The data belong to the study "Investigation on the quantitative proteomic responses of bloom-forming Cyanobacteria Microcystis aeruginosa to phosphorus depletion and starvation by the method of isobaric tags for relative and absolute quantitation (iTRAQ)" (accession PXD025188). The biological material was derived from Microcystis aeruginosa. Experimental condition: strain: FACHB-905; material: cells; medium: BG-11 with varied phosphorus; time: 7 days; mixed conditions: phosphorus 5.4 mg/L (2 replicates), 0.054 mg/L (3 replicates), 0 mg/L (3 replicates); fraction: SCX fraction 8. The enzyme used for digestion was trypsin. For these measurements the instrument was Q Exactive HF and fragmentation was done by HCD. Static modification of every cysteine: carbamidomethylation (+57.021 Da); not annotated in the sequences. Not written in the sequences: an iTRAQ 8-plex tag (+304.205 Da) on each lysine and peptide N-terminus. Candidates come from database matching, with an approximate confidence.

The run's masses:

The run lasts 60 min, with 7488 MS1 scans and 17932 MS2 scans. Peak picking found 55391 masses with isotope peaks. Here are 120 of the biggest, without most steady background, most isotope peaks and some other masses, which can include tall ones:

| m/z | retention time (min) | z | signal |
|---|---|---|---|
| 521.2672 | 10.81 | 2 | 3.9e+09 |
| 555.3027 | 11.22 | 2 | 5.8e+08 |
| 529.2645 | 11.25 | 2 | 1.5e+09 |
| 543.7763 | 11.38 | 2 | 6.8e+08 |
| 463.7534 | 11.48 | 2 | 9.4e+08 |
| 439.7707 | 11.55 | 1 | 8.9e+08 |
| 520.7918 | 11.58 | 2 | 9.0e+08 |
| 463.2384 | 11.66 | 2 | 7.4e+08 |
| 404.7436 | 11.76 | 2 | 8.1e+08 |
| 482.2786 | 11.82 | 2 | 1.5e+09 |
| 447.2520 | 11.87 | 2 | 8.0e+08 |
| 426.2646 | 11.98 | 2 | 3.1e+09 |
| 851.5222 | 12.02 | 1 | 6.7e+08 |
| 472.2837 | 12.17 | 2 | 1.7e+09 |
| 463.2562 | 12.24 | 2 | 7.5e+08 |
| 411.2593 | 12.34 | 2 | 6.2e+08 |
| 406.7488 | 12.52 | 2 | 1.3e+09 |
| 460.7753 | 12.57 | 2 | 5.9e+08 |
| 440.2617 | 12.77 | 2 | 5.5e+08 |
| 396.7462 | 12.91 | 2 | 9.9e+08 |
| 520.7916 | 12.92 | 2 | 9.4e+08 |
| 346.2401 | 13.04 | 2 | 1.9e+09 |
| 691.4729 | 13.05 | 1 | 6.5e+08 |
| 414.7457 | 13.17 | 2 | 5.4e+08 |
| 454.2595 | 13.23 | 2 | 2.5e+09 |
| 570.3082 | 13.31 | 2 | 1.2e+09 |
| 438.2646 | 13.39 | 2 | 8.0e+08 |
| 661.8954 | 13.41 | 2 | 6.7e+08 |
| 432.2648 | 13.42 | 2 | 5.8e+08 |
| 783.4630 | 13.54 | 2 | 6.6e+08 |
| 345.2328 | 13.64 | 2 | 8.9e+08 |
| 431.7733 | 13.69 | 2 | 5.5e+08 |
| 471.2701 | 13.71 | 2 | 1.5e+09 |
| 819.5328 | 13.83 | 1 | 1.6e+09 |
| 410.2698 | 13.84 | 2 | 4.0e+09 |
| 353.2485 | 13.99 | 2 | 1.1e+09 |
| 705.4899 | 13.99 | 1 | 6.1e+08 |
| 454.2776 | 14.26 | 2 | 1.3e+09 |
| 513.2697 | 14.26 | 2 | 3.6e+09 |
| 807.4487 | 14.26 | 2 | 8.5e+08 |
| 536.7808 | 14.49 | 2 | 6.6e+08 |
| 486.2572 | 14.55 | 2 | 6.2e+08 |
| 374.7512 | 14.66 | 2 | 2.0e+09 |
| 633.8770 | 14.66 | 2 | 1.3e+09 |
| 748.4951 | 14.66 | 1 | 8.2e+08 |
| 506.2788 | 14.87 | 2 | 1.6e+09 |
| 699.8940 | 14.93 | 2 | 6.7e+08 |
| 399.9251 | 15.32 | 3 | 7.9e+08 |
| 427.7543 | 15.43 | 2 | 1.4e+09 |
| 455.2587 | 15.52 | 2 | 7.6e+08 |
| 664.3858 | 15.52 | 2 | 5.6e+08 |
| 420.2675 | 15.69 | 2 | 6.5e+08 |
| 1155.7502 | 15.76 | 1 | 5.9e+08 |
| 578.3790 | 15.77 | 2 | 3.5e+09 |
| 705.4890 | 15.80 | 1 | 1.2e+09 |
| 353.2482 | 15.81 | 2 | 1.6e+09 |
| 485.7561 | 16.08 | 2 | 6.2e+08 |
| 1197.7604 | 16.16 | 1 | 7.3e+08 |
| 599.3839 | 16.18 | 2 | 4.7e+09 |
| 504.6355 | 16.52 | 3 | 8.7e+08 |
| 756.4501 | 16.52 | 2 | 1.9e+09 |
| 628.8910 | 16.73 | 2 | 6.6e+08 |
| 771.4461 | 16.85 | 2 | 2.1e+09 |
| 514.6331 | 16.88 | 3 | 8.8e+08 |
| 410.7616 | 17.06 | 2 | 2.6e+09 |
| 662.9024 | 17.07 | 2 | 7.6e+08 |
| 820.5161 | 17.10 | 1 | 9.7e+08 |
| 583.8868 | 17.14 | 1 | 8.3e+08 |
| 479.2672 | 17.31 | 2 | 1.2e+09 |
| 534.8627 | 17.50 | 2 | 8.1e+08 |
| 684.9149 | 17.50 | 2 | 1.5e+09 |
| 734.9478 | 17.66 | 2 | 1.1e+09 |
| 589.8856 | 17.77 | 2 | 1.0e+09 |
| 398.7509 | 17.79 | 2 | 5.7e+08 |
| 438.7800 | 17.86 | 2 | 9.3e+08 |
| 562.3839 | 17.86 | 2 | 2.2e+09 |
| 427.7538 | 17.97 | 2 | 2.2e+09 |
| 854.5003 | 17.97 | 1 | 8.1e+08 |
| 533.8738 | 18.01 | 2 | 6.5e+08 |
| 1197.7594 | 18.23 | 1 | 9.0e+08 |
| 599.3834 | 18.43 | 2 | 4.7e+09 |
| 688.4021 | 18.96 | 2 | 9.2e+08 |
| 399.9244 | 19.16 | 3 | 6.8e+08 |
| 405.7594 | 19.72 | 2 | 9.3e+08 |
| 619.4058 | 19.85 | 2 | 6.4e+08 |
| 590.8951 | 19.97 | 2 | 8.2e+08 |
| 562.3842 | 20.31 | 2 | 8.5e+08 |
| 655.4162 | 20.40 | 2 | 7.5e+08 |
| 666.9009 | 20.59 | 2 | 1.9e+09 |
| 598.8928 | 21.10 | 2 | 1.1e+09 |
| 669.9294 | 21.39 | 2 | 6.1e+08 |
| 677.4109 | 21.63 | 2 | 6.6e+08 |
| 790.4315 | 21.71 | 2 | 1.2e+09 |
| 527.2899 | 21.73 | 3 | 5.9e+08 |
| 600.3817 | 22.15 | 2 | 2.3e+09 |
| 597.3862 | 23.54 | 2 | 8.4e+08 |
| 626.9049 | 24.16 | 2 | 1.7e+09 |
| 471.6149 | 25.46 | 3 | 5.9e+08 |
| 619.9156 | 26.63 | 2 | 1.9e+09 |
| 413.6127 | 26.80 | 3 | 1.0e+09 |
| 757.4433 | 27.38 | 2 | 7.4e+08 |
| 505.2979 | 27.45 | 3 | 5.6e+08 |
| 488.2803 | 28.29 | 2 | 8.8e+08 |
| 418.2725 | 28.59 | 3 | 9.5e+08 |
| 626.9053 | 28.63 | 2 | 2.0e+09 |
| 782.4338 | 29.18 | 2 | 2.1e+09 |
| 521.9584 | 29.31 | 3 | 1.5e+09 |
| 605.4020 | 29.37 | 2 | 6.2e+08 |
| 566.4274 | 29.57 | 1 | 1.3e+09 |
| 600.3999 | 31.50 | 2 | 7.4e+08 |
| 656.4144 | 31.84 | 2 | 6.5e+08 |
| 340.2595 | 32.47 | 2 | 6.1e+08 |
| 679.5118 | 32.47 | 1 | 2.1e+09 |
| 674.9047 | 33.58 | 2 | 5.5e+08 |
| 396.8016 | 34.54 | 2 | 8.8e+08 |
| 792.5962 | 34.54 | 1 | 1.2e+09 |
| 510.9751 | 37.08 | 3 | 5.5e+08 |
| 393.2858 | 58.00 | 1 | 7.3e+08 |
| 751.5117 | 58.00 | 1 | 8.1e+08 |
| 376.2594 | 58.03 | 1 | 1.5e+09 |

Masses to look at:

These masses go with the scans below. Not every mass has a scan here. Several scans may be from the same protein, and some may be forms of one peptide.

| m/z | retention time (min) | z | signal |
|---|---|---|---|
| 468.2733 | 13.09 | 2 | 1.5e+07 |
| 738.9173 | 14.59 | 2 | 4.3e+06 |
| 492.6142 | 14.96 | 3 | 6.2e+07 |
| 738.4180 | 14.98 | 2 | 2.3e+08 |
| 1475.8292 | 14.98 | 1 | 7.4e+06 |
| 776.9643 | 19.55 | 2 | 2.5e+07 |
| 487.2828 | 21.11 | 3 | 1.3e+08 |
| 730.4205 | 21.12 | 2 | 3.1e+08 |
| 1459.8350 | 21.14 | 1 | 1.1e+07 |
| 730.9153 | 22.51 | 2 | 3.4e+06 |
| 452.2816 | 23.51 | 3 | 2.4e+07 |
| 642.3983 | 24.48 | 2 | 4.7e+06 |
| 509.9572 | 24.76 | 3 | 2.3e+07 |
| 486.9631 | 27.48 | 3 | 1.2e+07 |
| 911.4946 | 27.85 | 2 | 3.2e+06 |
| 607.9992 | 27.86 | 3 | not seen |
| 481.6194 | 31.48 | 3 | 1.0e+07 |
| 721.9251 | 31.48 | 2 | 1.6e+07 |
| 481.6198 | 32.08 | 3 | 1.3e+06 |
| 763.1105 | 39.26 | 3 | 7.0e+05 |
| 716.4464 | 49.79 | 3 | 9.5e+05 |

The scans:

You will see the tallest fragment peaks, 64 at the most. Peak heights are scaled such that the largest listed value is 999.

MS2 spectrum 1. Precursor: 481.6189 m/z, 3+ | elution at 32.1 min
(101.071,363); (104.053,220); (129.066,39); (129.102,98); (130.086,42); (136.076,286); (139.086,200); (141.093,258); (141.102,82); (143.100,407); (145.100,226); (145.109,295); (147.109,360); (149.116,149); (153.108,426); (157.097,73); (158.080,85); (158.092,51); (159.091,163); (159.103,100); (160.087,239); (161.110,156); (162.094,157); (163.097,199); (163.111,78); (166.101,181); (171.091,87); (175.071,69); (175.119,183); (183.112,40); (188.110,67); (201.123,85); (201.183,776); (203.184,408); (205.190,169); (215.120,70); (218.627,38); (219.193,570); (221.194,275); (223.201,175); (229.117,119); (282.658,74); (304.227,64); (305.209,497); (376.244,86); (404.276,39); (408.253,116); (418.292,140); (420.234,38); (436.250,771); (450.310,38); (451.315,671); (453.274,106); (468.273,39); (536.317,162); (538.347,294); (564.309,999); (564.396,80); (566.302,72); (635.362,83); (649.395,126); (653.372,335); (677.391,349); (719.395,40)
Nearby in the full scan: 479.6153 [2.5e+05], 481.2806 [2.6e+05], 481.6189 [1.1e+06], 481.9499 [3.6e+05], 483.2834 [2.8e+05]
Assignment: MQLLDSK
Reliability: 85%
Explained peaks: 451.315 is y1 | 538.347 is y2 | 653.372 is y3 | 436.250 is b1 | 564.309 is b2 | 677.391 is b3 | 635.362 is y3-H2O | 408.253 is a1 | 536.317 is a2 | 649.395 is a3 | 101.071 is immonium Q | 104.053 is immonium M | 305.209 is whole tag

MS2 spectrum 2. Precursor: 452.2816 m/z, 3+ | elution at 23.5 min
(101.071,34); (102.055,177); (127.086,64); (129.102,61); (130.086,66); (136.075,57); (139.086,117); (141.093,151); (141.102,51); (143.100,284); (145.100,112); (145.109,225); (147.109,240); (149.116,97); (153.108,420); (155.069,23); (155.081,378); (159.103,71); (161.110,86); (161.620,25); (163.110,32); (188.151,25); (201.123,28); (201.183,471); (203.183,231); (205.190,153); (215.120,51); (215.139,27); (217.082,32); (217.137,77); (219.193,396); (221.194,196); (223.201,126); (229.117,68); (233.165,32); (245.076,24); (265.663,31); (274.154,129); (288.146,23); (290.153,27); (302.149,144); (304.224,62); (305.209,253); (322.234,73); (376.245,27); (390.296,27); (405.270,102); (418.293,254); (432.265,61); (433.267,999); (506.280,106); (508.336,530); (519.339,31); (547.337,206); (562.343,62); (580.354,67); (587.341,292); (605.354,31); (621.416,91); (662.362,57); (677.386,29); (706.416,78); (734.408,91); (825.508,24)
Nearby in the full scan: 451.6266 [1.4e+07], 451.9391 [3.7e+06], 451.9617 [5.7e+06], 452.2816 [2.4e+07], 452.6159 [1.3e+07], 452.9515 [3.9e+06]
Assignment: QPGFLGK
Reliability: 80%
Explained peaks: 508.336 is y2 | 621.416 is y3 | 825.508 is y5 | 433.267 is b1 | 587.341 is b3 | 734.408 is b4 | 405.270 is a1 | 706.416 is a4 | 302.149 is internal PGF | 101.071 is immonium Q | 305.209 is whole tag

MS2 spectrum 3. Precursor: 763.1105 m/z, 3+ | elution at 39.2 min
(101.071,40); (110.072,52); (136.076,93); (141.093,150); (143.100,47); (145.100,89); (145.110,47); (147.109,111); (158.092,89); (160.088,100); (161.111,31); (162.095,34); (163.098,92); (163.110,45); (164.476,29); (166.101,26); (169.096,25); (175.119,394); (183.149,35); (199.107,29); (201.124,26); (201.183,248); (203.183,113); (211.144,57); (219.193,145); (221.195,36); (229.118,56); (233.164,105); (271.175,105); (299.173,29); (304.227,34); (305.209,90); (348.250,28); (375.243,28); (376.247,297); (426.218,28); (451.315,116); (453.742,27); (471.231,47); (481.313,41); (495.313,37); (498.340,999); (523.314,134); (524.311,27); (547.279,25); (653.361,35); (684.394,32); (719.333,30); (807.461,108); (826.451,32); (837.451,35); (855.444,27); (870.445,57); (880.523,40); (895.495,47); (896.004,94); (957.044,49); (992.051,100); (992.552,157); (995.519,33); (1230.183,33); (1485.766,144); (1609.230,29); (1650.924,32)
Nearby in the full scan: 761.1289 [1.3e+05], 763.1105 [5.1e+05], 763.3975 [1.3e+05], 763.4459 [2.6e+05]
Assignment: no confident match

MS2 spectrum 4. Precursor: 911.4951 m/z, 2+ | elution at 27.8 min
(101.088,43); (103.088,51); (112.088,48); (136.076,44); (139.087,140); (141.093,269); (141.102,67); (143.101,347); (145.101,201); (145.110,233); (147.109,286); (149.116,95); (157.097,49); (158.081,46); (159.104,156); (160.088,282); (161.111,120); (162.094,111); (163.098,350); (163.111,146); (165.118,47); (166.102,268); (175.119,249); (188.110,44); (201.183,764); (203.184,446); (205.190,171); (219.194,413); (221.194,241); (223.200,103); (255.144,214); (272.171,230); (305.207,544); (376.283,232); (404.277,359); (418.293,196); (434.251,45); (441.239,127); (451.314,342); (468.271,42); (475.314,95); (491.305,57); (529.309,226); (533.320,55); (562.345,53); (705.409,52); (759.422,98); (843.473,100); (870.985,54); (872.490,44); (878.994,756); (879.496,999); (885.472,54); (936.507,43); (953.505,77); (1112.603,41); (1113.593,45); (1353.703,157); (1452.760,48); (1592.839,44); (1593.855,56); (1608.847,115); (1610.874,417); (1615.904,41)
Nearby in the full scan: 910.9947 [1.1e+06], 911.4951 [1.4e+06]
Assignment: VSAM[Oxidation]NINIEASVPR selected as M+1
Reliability: 99%
Explained peaks: 175.119 is y1 | 272.171 is y2 | 529.309 is y5 | 885.472 is y8 | 1112.603 is y10 | 404.277 is b1 | 491.305 is b2 | 562.345 is b3 | 936.507 is b6 | 255.144 is y2-NH3 | 441.239 is y4-NH3 | 1353.703 is y13-CH4SO | 759.422 is b5-CH4SO | 376.283 is a1 | 878.994 is p-CH4SO++ | 112.088 is immonium R-NH3 | 879.496 is p-CH4SO++ M+1

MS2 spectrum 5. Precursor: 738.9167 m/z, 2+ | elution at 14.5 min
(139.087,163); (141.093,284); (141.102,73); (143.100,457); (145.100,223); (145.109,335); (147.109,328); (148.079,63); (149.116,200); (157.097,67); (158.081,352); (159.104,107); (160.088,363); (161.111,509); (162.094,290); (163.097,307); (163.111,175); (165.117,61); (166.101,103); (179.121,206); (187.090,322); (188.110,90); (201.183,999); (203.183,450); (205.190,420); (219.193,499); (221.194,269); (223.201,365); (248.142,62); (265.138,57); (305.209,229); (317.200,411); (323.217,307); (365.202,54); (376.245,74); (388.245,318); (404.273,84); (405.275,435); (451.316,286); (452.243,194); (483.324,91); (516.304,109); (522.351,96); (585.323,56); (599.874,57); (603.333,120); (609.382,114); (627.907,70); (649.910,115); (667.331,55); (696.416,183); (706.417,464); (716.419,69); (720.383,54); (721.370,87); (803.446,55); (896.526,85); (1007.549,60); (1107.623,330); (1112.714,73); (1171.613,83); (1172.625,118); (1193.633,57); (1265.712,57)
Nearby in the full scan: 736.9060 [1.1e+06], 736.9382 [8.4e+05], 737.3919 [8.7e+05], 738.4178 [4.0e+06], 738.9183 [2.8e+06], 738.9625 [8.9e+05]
Assignment: M[Oxidation]QSLSSAK selected as M+1
Reliability: 90%
Explained peaks: 451.316 is y1 | 522.351 is y2 | 609.382 is y3 | 696.416 is y4 | 896.526 is y6 | 452.243 is b1 | 667.331 is b3 | 1007.549 is y7-NH3 | 516.304 is b2-CH4SO | 603.333 is b3-CH4SO | 716.419 is b4-CH4SO | 803.446 is b5-CH4SO | 706.417 is p-CH4SO++ | 305.209 is whole tag

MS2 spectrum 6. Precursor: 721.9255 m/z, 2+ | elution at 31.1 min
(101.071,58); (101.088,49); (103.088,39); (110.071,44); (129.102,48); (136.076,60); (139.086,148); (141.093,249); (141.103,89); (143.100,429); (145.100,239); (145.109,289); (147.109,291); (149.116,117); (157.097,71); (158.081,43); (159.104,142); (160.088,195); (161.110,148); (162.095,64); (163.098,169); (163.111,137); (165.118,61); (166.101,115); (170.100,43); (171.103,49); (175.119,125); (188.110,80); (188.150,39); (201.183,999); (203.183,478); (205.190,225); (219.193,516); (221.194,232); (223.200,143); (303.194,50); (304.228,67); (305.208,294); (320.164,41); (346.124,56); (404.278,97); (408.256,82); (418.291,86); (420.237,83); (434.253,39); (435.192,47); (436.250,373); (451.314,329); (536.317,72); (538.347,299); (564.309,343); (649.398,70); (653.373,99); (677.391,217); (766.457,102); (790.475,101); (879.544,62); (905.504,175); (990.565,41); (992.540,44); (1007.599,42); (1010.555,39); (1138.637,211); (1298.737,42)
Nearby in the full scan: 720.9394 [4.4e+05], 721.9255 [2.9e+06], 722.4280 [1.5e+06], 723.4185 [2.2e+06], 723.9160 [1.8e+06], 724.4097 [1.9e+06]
Same neutral mass as scan 1, in a different charge state. Recurring here: scan 1's b1, b2, b3, y1, y2 and y3.
Assignment: MQLLDSK
Reliability: 90%
Explained peaks: 451.314 is y1 | 538.347 is y2 | 653.373 is y3 | 766.457 is y4 | 879.544 is y5 | 1007.599 is y6 | 436.250 is b1 | 564.309 is b2 | 677.391 is b3 | 790.475 is b4 | 905.504 is b5 | 992.540 is b6 | 990.565 is y6-NH3 | 408.256 is a1 | 536.317 is a2 | 649.398 is a3 | 101.071 is immonium Q | 305.208 is whole tag

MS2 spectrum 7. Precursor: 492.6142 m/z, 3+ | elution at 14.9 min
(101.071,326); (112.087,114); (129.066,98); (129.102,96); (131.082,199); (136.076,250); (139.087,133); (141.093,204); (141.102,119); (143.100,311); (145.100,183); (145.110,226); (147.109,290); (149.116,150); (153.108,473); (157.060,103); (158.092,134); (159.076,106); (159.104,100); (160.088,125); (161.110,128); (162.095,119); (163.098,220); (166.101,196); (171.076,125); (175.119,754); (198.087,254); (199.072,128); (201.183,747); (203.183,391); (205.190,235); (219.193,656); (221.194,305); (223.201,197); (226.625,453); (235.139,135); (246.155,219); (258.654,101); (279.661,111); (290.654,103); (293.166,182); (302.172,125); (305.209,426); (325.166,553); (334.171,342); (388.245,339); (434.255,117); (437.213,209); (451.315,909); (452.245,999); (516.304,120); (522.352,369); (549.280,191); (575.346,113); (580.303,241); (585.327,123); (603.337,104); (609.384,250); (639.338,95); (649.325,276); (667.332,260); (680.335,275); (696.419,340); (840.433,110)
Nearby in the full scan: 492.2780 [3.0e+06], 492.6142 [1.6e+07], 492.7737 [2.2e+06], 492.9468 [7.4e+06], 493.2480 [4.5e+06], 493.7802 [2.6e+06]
Assignment: M[Oxidation]QSLSSAK
Reliability: 99%
Explained peaks: 451.315 is y1 | 522.352 is y2 | 609.384 is y3 | 696.419 is y4 | 452.245 is b1 | 580.303 is b2 | 667.332 is b3 | 516.304 is b2-CH4SO | 603.337 is b3-CH4SO | 649.325 is b3-H2O | 639.338 is a3 | 101.071 is immonium Q | 305.209 is whole tag

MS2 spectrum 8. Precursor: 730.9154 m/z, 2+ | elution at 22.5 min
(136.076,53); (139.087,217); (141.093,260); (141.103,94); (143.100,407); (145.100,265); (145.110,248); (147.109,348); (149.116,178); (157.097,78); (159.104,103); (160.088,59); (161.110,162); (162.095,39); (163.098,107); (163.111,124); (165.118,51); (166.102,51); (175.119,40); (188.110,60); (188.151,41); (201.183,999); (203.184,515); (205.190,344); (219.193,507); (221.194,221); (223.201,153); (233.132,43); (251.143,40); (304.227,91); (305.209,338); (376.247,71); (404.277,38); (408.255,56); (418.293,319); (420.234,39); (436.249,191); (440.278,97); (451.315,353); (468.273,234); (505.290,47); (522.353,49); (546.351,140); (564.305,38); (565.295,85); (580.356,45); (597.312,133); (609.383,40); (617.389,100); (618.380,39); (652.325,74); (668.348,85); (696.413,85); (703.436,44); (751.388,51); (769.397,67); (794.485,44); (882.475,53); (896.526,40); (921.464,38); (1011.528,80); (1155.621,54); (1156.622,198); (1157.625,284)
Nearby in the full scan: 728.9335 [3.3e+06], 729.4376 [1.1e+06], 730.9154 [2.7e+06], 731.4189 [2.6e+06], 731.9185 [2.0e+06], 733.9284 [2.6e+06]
Compared with scan 7, the neutral mass is about 15.00 Da lighter. The peaks in common include that scan's y1, y2, y3 and y4. Moved by the same mass: that scan's b2 to 565.295, b3 to 652.325.
Assignment: MQ[Deamidated]SLSSAK
Reliability: 90%
Explained peaks: 451.315 is y1 | 522.353 is y2 | 609.383 is y3 | 696.413 is y4 | 896.526 is y6 | 436.249 is b1 | 565.295 is b2 | 652.325 is b3 | 921.464 is b6-H2O | 408.255 is a1 | 305.209 is whole tag

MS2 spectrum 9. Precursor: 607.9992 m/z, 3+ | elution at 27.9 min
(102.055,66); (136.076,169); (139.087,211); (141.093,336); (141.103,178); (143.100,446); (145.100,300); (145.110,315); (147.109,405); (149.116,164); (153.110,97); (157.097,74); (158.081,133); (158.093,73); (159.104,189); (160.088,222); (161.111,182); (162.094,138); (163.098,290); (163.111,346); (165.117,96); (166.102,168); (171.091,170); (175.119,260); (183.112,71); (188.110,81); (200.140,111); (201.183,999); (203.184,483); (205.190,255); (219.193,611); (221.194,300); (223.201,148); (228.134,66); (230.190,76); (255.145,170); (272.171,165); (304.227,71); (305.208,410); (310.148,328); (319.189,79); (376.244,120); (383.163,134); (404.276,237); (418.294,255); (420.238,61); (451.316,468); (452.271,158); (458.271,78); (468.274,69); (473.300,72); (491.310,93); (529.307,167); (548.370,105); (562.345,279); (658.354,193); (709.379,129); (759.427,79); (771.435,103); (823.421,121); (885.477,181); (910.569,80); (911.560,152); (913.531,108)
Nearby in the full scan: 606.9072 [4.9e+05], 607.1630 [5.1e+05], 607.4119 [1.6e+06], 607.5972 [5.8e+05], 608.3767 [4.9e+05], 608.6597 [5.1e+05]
Assignment: VSAM[Oxidation]NINIEASVPR selected as M+1
Reliability: 99%
Explained peaks: 175.119 is y1 | 272.171 is y2 | 458.271 is y4 | 529.307 is y5 | 658.354 is y6 | 771.435 is y7 | 885.477 is y8 | 404.276 is b1 | 491.310 is b2 | 562.345 is b3 | 709.379 is b4 | 823.421 is b5 | 158.093 is y1-NH3 | 255.145 is y2-NH3 | 473.300 is b2-H2O | 759.427 is b5-CH4SO | 102.055 is immonium E

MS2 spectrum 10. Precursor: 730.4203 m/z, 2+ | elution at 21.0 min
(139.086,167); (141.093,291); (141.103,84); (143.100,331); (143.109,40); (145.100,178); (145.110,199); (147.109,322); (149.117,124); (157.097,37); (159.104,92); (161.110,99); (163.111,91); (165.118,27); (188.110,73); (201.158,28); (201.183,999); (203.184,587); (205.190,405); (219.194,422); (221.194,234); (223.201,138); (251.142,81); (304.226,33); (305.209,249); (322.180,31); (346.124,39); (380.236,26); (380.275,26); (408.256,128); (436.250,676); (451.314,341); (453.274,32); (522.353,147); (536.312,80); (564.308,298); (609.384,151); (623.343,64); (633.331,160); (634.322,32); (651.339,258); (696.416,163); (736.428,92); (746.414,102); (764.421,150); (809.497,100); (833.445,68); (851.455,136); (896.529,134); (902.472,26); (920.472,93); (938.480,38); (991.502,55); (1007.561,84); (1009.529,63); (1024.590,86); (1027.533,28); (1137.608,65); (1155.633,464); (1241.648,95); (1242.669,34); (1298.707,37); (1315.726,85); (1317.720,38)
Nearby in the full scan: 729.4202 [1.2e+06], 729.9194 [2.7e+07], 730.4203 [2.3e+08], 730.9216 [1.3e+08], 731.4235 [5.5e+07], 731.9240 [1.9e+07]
Compared with scan 8, this peptide measures about 0.99 Da lighter. Recurring here: scan 8's b1, y1, y2, y3, y4 and y6. Moved by the same mass: scan 8's b2 to 564.308, b3 to 651.339.
Assignment: MQSLSSAK
Reliability: 99%
Explained peaks: 451.314 is y1 | 522.353 is y2 | 609.384 is y3 | 696.416 is y4 | 809.497 is y5 | 896.529 is y6 | 1024.590 is y7 | 436.250 is b1 | 564.308 is b2 | 651.339 is b3 | 764.421 is b4 | 851.455 is b5 | 938.480 is b6 | 1009.529 is b7 | 1007.561 is y7-NH3 | 633.331 is b3-H2O | 746.414 is b4-H2O | 833.445 is b5-H2O | 920.472 is b6-H2O | 991.502 is b7-H2O | 408.256 is a1 | 536.312 is a2 | 623.343 is a3 | 736.428 is a4 | 305.209 is whole tag

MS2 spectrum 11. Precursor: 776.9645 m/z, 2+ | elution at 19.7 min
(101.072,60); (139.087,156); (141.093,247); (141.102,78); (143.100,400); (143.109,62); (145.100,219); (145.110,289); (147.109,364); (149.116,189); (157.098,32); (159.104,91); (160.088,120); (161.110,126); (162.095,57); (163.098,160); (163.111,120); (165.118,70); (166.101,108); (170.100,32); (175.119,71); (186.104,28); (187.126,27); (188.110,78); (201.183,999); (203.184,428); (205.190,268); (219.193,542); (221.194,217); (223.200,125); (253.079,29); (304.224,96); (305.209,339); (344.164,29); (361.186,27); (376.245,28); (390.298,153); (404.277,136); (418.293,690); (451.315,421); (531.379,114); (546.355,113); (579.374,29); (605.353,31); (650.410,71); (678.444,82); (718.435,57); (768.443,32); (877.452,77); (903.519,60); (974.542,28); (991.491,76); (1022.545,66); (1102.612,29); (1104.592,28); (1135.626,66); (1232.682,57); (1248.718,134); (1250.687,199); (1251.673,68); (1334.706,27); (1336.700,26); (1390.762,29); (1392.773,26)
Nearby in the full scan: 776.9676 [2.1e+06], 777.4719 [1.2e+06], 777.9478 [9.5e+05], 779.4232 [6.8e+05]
Assignment: LLGNNSAQK
Reliability: 60%
Explained peaks: 451.315 is y1 | 579.374 is y2 | 650.410 is y3 | 1022.545 is y7 | 1135.626 is y8 | 418.293 is b1 | 531.379 is b2 | 903.519 is b6 | 974.542 is b7 | 1102.612 is b8 | 390.298 is a1 | 768.443 is p-NH3++ | 101.072 is immonium Q | 305.209 is whole tag

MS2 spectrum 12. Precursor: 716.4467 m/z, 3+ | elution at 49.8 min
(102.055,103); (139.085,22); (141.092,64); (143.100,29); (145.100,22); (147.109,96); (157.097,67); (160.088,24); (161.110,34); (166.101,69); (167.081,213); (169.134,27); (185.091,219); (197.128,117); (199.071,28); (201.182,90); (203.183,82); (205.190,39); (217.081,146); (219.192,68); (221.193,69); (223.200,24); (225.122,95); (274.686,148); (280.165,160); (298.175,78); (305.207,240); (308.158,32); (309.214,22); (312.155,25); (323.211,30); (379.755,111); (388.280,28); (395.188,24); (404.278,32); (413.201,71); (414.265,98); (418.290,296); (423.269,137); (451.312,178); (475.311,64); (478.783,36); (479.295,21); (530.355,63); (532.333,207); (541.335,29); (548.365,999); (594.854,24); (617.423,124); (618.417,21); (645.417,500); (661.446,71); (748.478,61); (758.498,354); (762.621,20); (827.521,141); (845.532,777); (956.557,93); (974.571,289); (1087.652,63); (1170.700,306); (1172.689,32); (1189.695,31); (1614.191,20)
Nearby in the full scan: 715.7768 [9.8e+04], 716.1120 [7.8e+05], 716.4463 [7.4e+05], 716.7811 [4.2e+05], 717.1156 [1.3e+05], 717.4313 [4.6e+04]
Assignment: IGGIISELTIPSLPK selected as M+1
Reliability: 99%
Explained peaks: 451.312 is y1 | 548.365 is y2 | 274.686 is y2++ | 661.446 is y3 | 748.478 is y4 | 423.269 is y5++ | 418.290 is b1 | 475.311 is b2 | 532.333 is b3 | 645.417 is b4 | 758.498 is b5 | 845.532 is b6 | 974.571 is b7 | 1087.652 is b8 | 530.355 is y2-H2O | 414.265 is y5-H2O++ | 827.521 is b6-H2O | 956.557 is b7-H2O | 1170.700 is b9-H2O | 617.423 is a4 | 157.097 is internal PS-CO | 167.081 is internal PS-H2O | 185.091 is internal PS | 199.071 is internal SE-H2O | 217.081 is internal SE | 280.165 is internal IPS-H2O | 298.175 is internal IPS | 102.055 is immonium E | 305.207 is whole tag

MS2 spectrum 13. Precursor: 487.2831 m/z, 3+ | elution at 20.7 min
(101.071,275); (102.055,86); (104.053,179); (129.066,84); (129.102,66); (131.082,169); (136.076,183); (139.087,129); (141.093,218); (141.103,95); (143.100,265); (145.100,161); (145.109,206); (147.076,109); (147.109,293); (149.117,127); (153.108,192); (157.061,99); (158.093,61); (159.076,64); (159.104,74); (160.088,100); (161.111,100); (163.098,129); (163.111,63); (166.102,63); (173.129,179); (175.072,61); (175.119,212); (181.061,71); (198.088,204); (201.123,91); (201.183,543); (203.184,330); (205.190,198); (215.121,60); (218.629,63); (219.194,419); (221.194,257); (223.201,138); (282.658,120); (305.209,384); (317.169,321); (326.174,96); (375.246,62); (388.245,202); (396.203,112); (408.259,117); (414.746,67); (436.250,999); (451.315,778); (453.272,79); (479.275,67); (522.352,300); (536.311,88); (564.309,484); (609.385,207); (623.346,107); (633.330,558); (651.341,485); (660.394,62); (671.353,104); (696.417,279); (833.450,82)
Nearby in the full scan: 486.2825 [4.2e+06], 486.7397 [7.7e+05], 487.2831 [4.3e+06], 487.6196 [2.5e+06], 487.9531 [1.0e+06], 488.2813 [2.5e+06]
The same neutral mass as scan 10, at another charge and at about the same time. The peaks in common include scan 10's b1, b2, b3, y1, y2, y3 and y4.
Assignment: MQSLSSAK
Reliability: 99%
Explained peaks: 451.315 is y1 | 522.352 is y2 | 609.385 is y3 | 696.417 is y4 | 436.250 is b1 | 564.309 is b2 | 651.341 is b3 | 633.330 is b3-H2O | 833.450 is b5-H2O | 408.259 is a1 | 536.311 is a2 | 623.346 is a3 | 101.071 is immonium Q | 104.053 is immonium M | 305.209 is whole tag

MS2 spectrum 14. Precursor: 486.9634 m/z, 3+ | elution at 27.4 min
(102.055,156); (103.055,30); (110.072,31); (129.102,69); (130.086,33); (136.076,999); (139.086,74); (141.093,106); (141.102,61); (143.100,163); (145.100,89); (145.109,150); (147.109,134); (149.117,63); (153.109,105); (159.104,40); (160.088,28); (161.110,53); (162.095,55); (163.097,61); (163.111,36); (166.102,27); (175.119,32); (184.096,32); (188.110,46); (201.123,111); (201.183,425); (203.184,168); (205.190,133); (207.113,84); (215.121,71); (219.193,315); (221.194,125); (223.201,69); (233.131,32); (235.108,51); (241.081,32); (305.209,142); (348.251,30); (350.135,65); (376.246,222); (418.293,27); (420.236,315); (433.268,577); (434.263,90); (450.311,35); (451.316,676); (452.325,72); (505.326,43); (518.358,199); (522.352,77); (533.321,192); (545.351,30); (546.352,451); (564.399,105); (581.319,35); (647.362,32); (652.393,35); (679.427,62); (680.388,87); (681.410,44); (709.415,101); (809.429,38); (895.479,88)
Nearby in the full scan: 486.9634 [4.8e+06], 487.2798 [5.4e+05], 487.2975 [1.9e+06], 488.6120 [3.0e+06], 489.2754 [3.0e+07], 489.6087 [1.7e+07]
Assignment: AGIYADIK
Reliability: 99%
Explained peaks: 451.316 is y1 | 564.399 is y2 | 679.427 is y3 | 376.246 is b1 | 433.268 is b2 | 546.352 is b3 | 709.415 is b4 | 895.479 is b6 | 348.251 is a1 | 518.358 is a3 | 207.113 is internal YA-CO | 235.108 is internal YA | 350.135 is internal YAD | 136.076 is immonium Y | 305.209 is whole tag

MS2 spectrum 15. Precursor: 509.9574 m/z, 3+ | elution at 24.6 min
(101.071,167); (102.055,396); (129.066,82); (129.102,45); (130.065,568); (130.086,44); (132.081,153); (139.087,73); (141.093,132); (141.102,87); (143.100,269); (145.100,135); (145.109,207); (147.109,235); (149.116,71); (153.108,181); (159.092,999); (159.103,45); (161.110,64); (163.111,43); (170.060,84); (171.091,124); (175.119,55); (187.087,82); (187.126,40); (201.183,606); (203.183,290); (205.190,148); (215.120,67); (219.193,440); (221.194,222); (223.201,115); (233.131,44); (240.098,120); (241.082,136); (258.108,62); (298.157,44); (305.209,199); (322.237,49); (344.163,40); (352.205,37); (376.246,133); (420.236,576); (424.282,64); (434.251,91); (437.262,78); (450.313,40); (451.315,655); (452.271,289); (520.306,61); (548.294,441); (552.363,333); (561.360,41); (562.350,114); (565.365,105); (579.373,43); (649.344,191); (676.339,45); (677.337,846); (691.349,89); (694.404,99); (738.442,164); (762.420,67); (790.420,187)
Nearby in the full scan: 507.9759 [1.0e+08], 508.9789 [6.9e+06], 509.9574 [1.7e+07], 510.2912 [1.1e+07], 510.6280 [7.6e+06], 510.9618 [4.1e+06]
Assignment: DQEIWTK
Reliability: 90%
Explained peaks: 451.315 is y1 | 552.363 is y2 | 738.442 is y3 | 420.236 is b1 | 548.294 is b2 | 677.337 is b3 | 790.420 is b4 | 649.344 is a3 | 762.420 is a4 | 101.071 is immonium Q | 102.055 is immonium E | 159.092 is immonium W | 305.209 is whole tag

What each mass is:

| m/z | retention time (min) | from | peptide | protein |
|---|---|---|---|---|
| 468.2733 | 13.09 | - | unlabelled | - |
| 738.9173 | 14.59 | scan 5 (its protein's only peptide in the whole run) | M[Oxidation]QSLSSAK selected as M+1 | cpcD (rests on one peptide) |
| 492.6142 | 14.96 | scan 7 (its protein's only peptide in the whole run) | M[Oxidation]QSLSSAK | cpcD (rests on one peptide) |
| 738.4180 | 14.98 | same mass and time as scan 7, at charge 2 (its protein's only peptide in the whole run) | M[Oxidation]QSLSSAK | cpcD (rests on one peptide) |
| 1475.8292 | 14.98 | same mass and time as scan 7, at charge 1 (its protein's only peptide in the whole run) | M[Oxidation]QSLSSAK | cpcD (rests on one peptide) |
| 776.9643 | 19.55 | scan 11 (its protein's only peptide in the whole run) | LLGNNSAQK (uncertain) | dnaK, if the peptide is right (rests on one peptide) |
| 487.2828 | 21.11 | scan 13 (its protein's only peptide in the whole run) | MQSLSSAK | cpcD (rests on one peptide) |
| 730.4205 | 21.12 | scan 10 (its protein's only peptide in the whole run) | MQSLSSAK | cpcD (rests on one peptide) |
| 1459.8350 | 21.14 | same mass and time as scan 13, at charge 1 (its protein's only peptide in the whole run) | MQSLSSAK | cpcD (rests on one peptide) |
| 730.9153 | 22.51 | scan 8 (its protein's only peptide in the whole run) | MQ[Deamidated]SLSSAK | cpcD (rests on one peptide) |
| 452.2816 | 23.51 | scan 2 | QPGFLGK (uncertain) | ABM domain-containing protein (B0JKM5), if the peptide is right |
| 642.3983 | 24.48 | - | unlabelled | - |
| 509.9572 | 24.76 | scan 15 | DQEIWTK | ABM domain-containing protein (B0JKM5) |
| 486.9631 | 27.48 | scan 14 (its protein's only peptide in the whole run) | AGIYADIK | rpsU (rests on one peptide) |
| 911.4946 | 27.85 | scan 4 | VSAM[Oxidation]NINIEASVPR selected as M+1 | cpcG |
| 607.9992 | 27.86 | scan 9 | VSAM[Oxidation]NINIEASVPR selected as M+1 | cpcG |
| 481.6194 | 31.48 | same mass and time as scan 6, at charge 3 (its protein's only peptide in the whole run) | MQLLDSK | Pyruvate/2-oxoglutarate dehydrogenase complex,dihydrolipoamide dehydrogenase (E3) component (B0JUQ4) (rests on one peptide) |
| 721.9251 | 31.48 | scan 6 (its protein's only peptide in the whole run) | MQLLDSK | Pyruvate/2-oxoglutarate dehydrogenase complex,dihydrolipoamide dehydrogenase (E3) component (B0JUQ4) (rests on one peptide) |
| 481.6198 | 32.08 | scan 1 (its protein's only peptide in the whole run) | MQLLDSK | Pyruvate/2-oxoglutarate dehydrogenase complex,dihydrolipoamide dehydrogenase (E3) component (B0JUQ4) (rests on one peptide) |
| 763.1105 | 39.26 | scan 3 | unlabelled | - |
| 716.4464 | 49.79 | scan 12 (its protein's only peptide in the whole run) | IGGIISELTIPSLPK selected as M+1 | opcA (rests on one peptide) |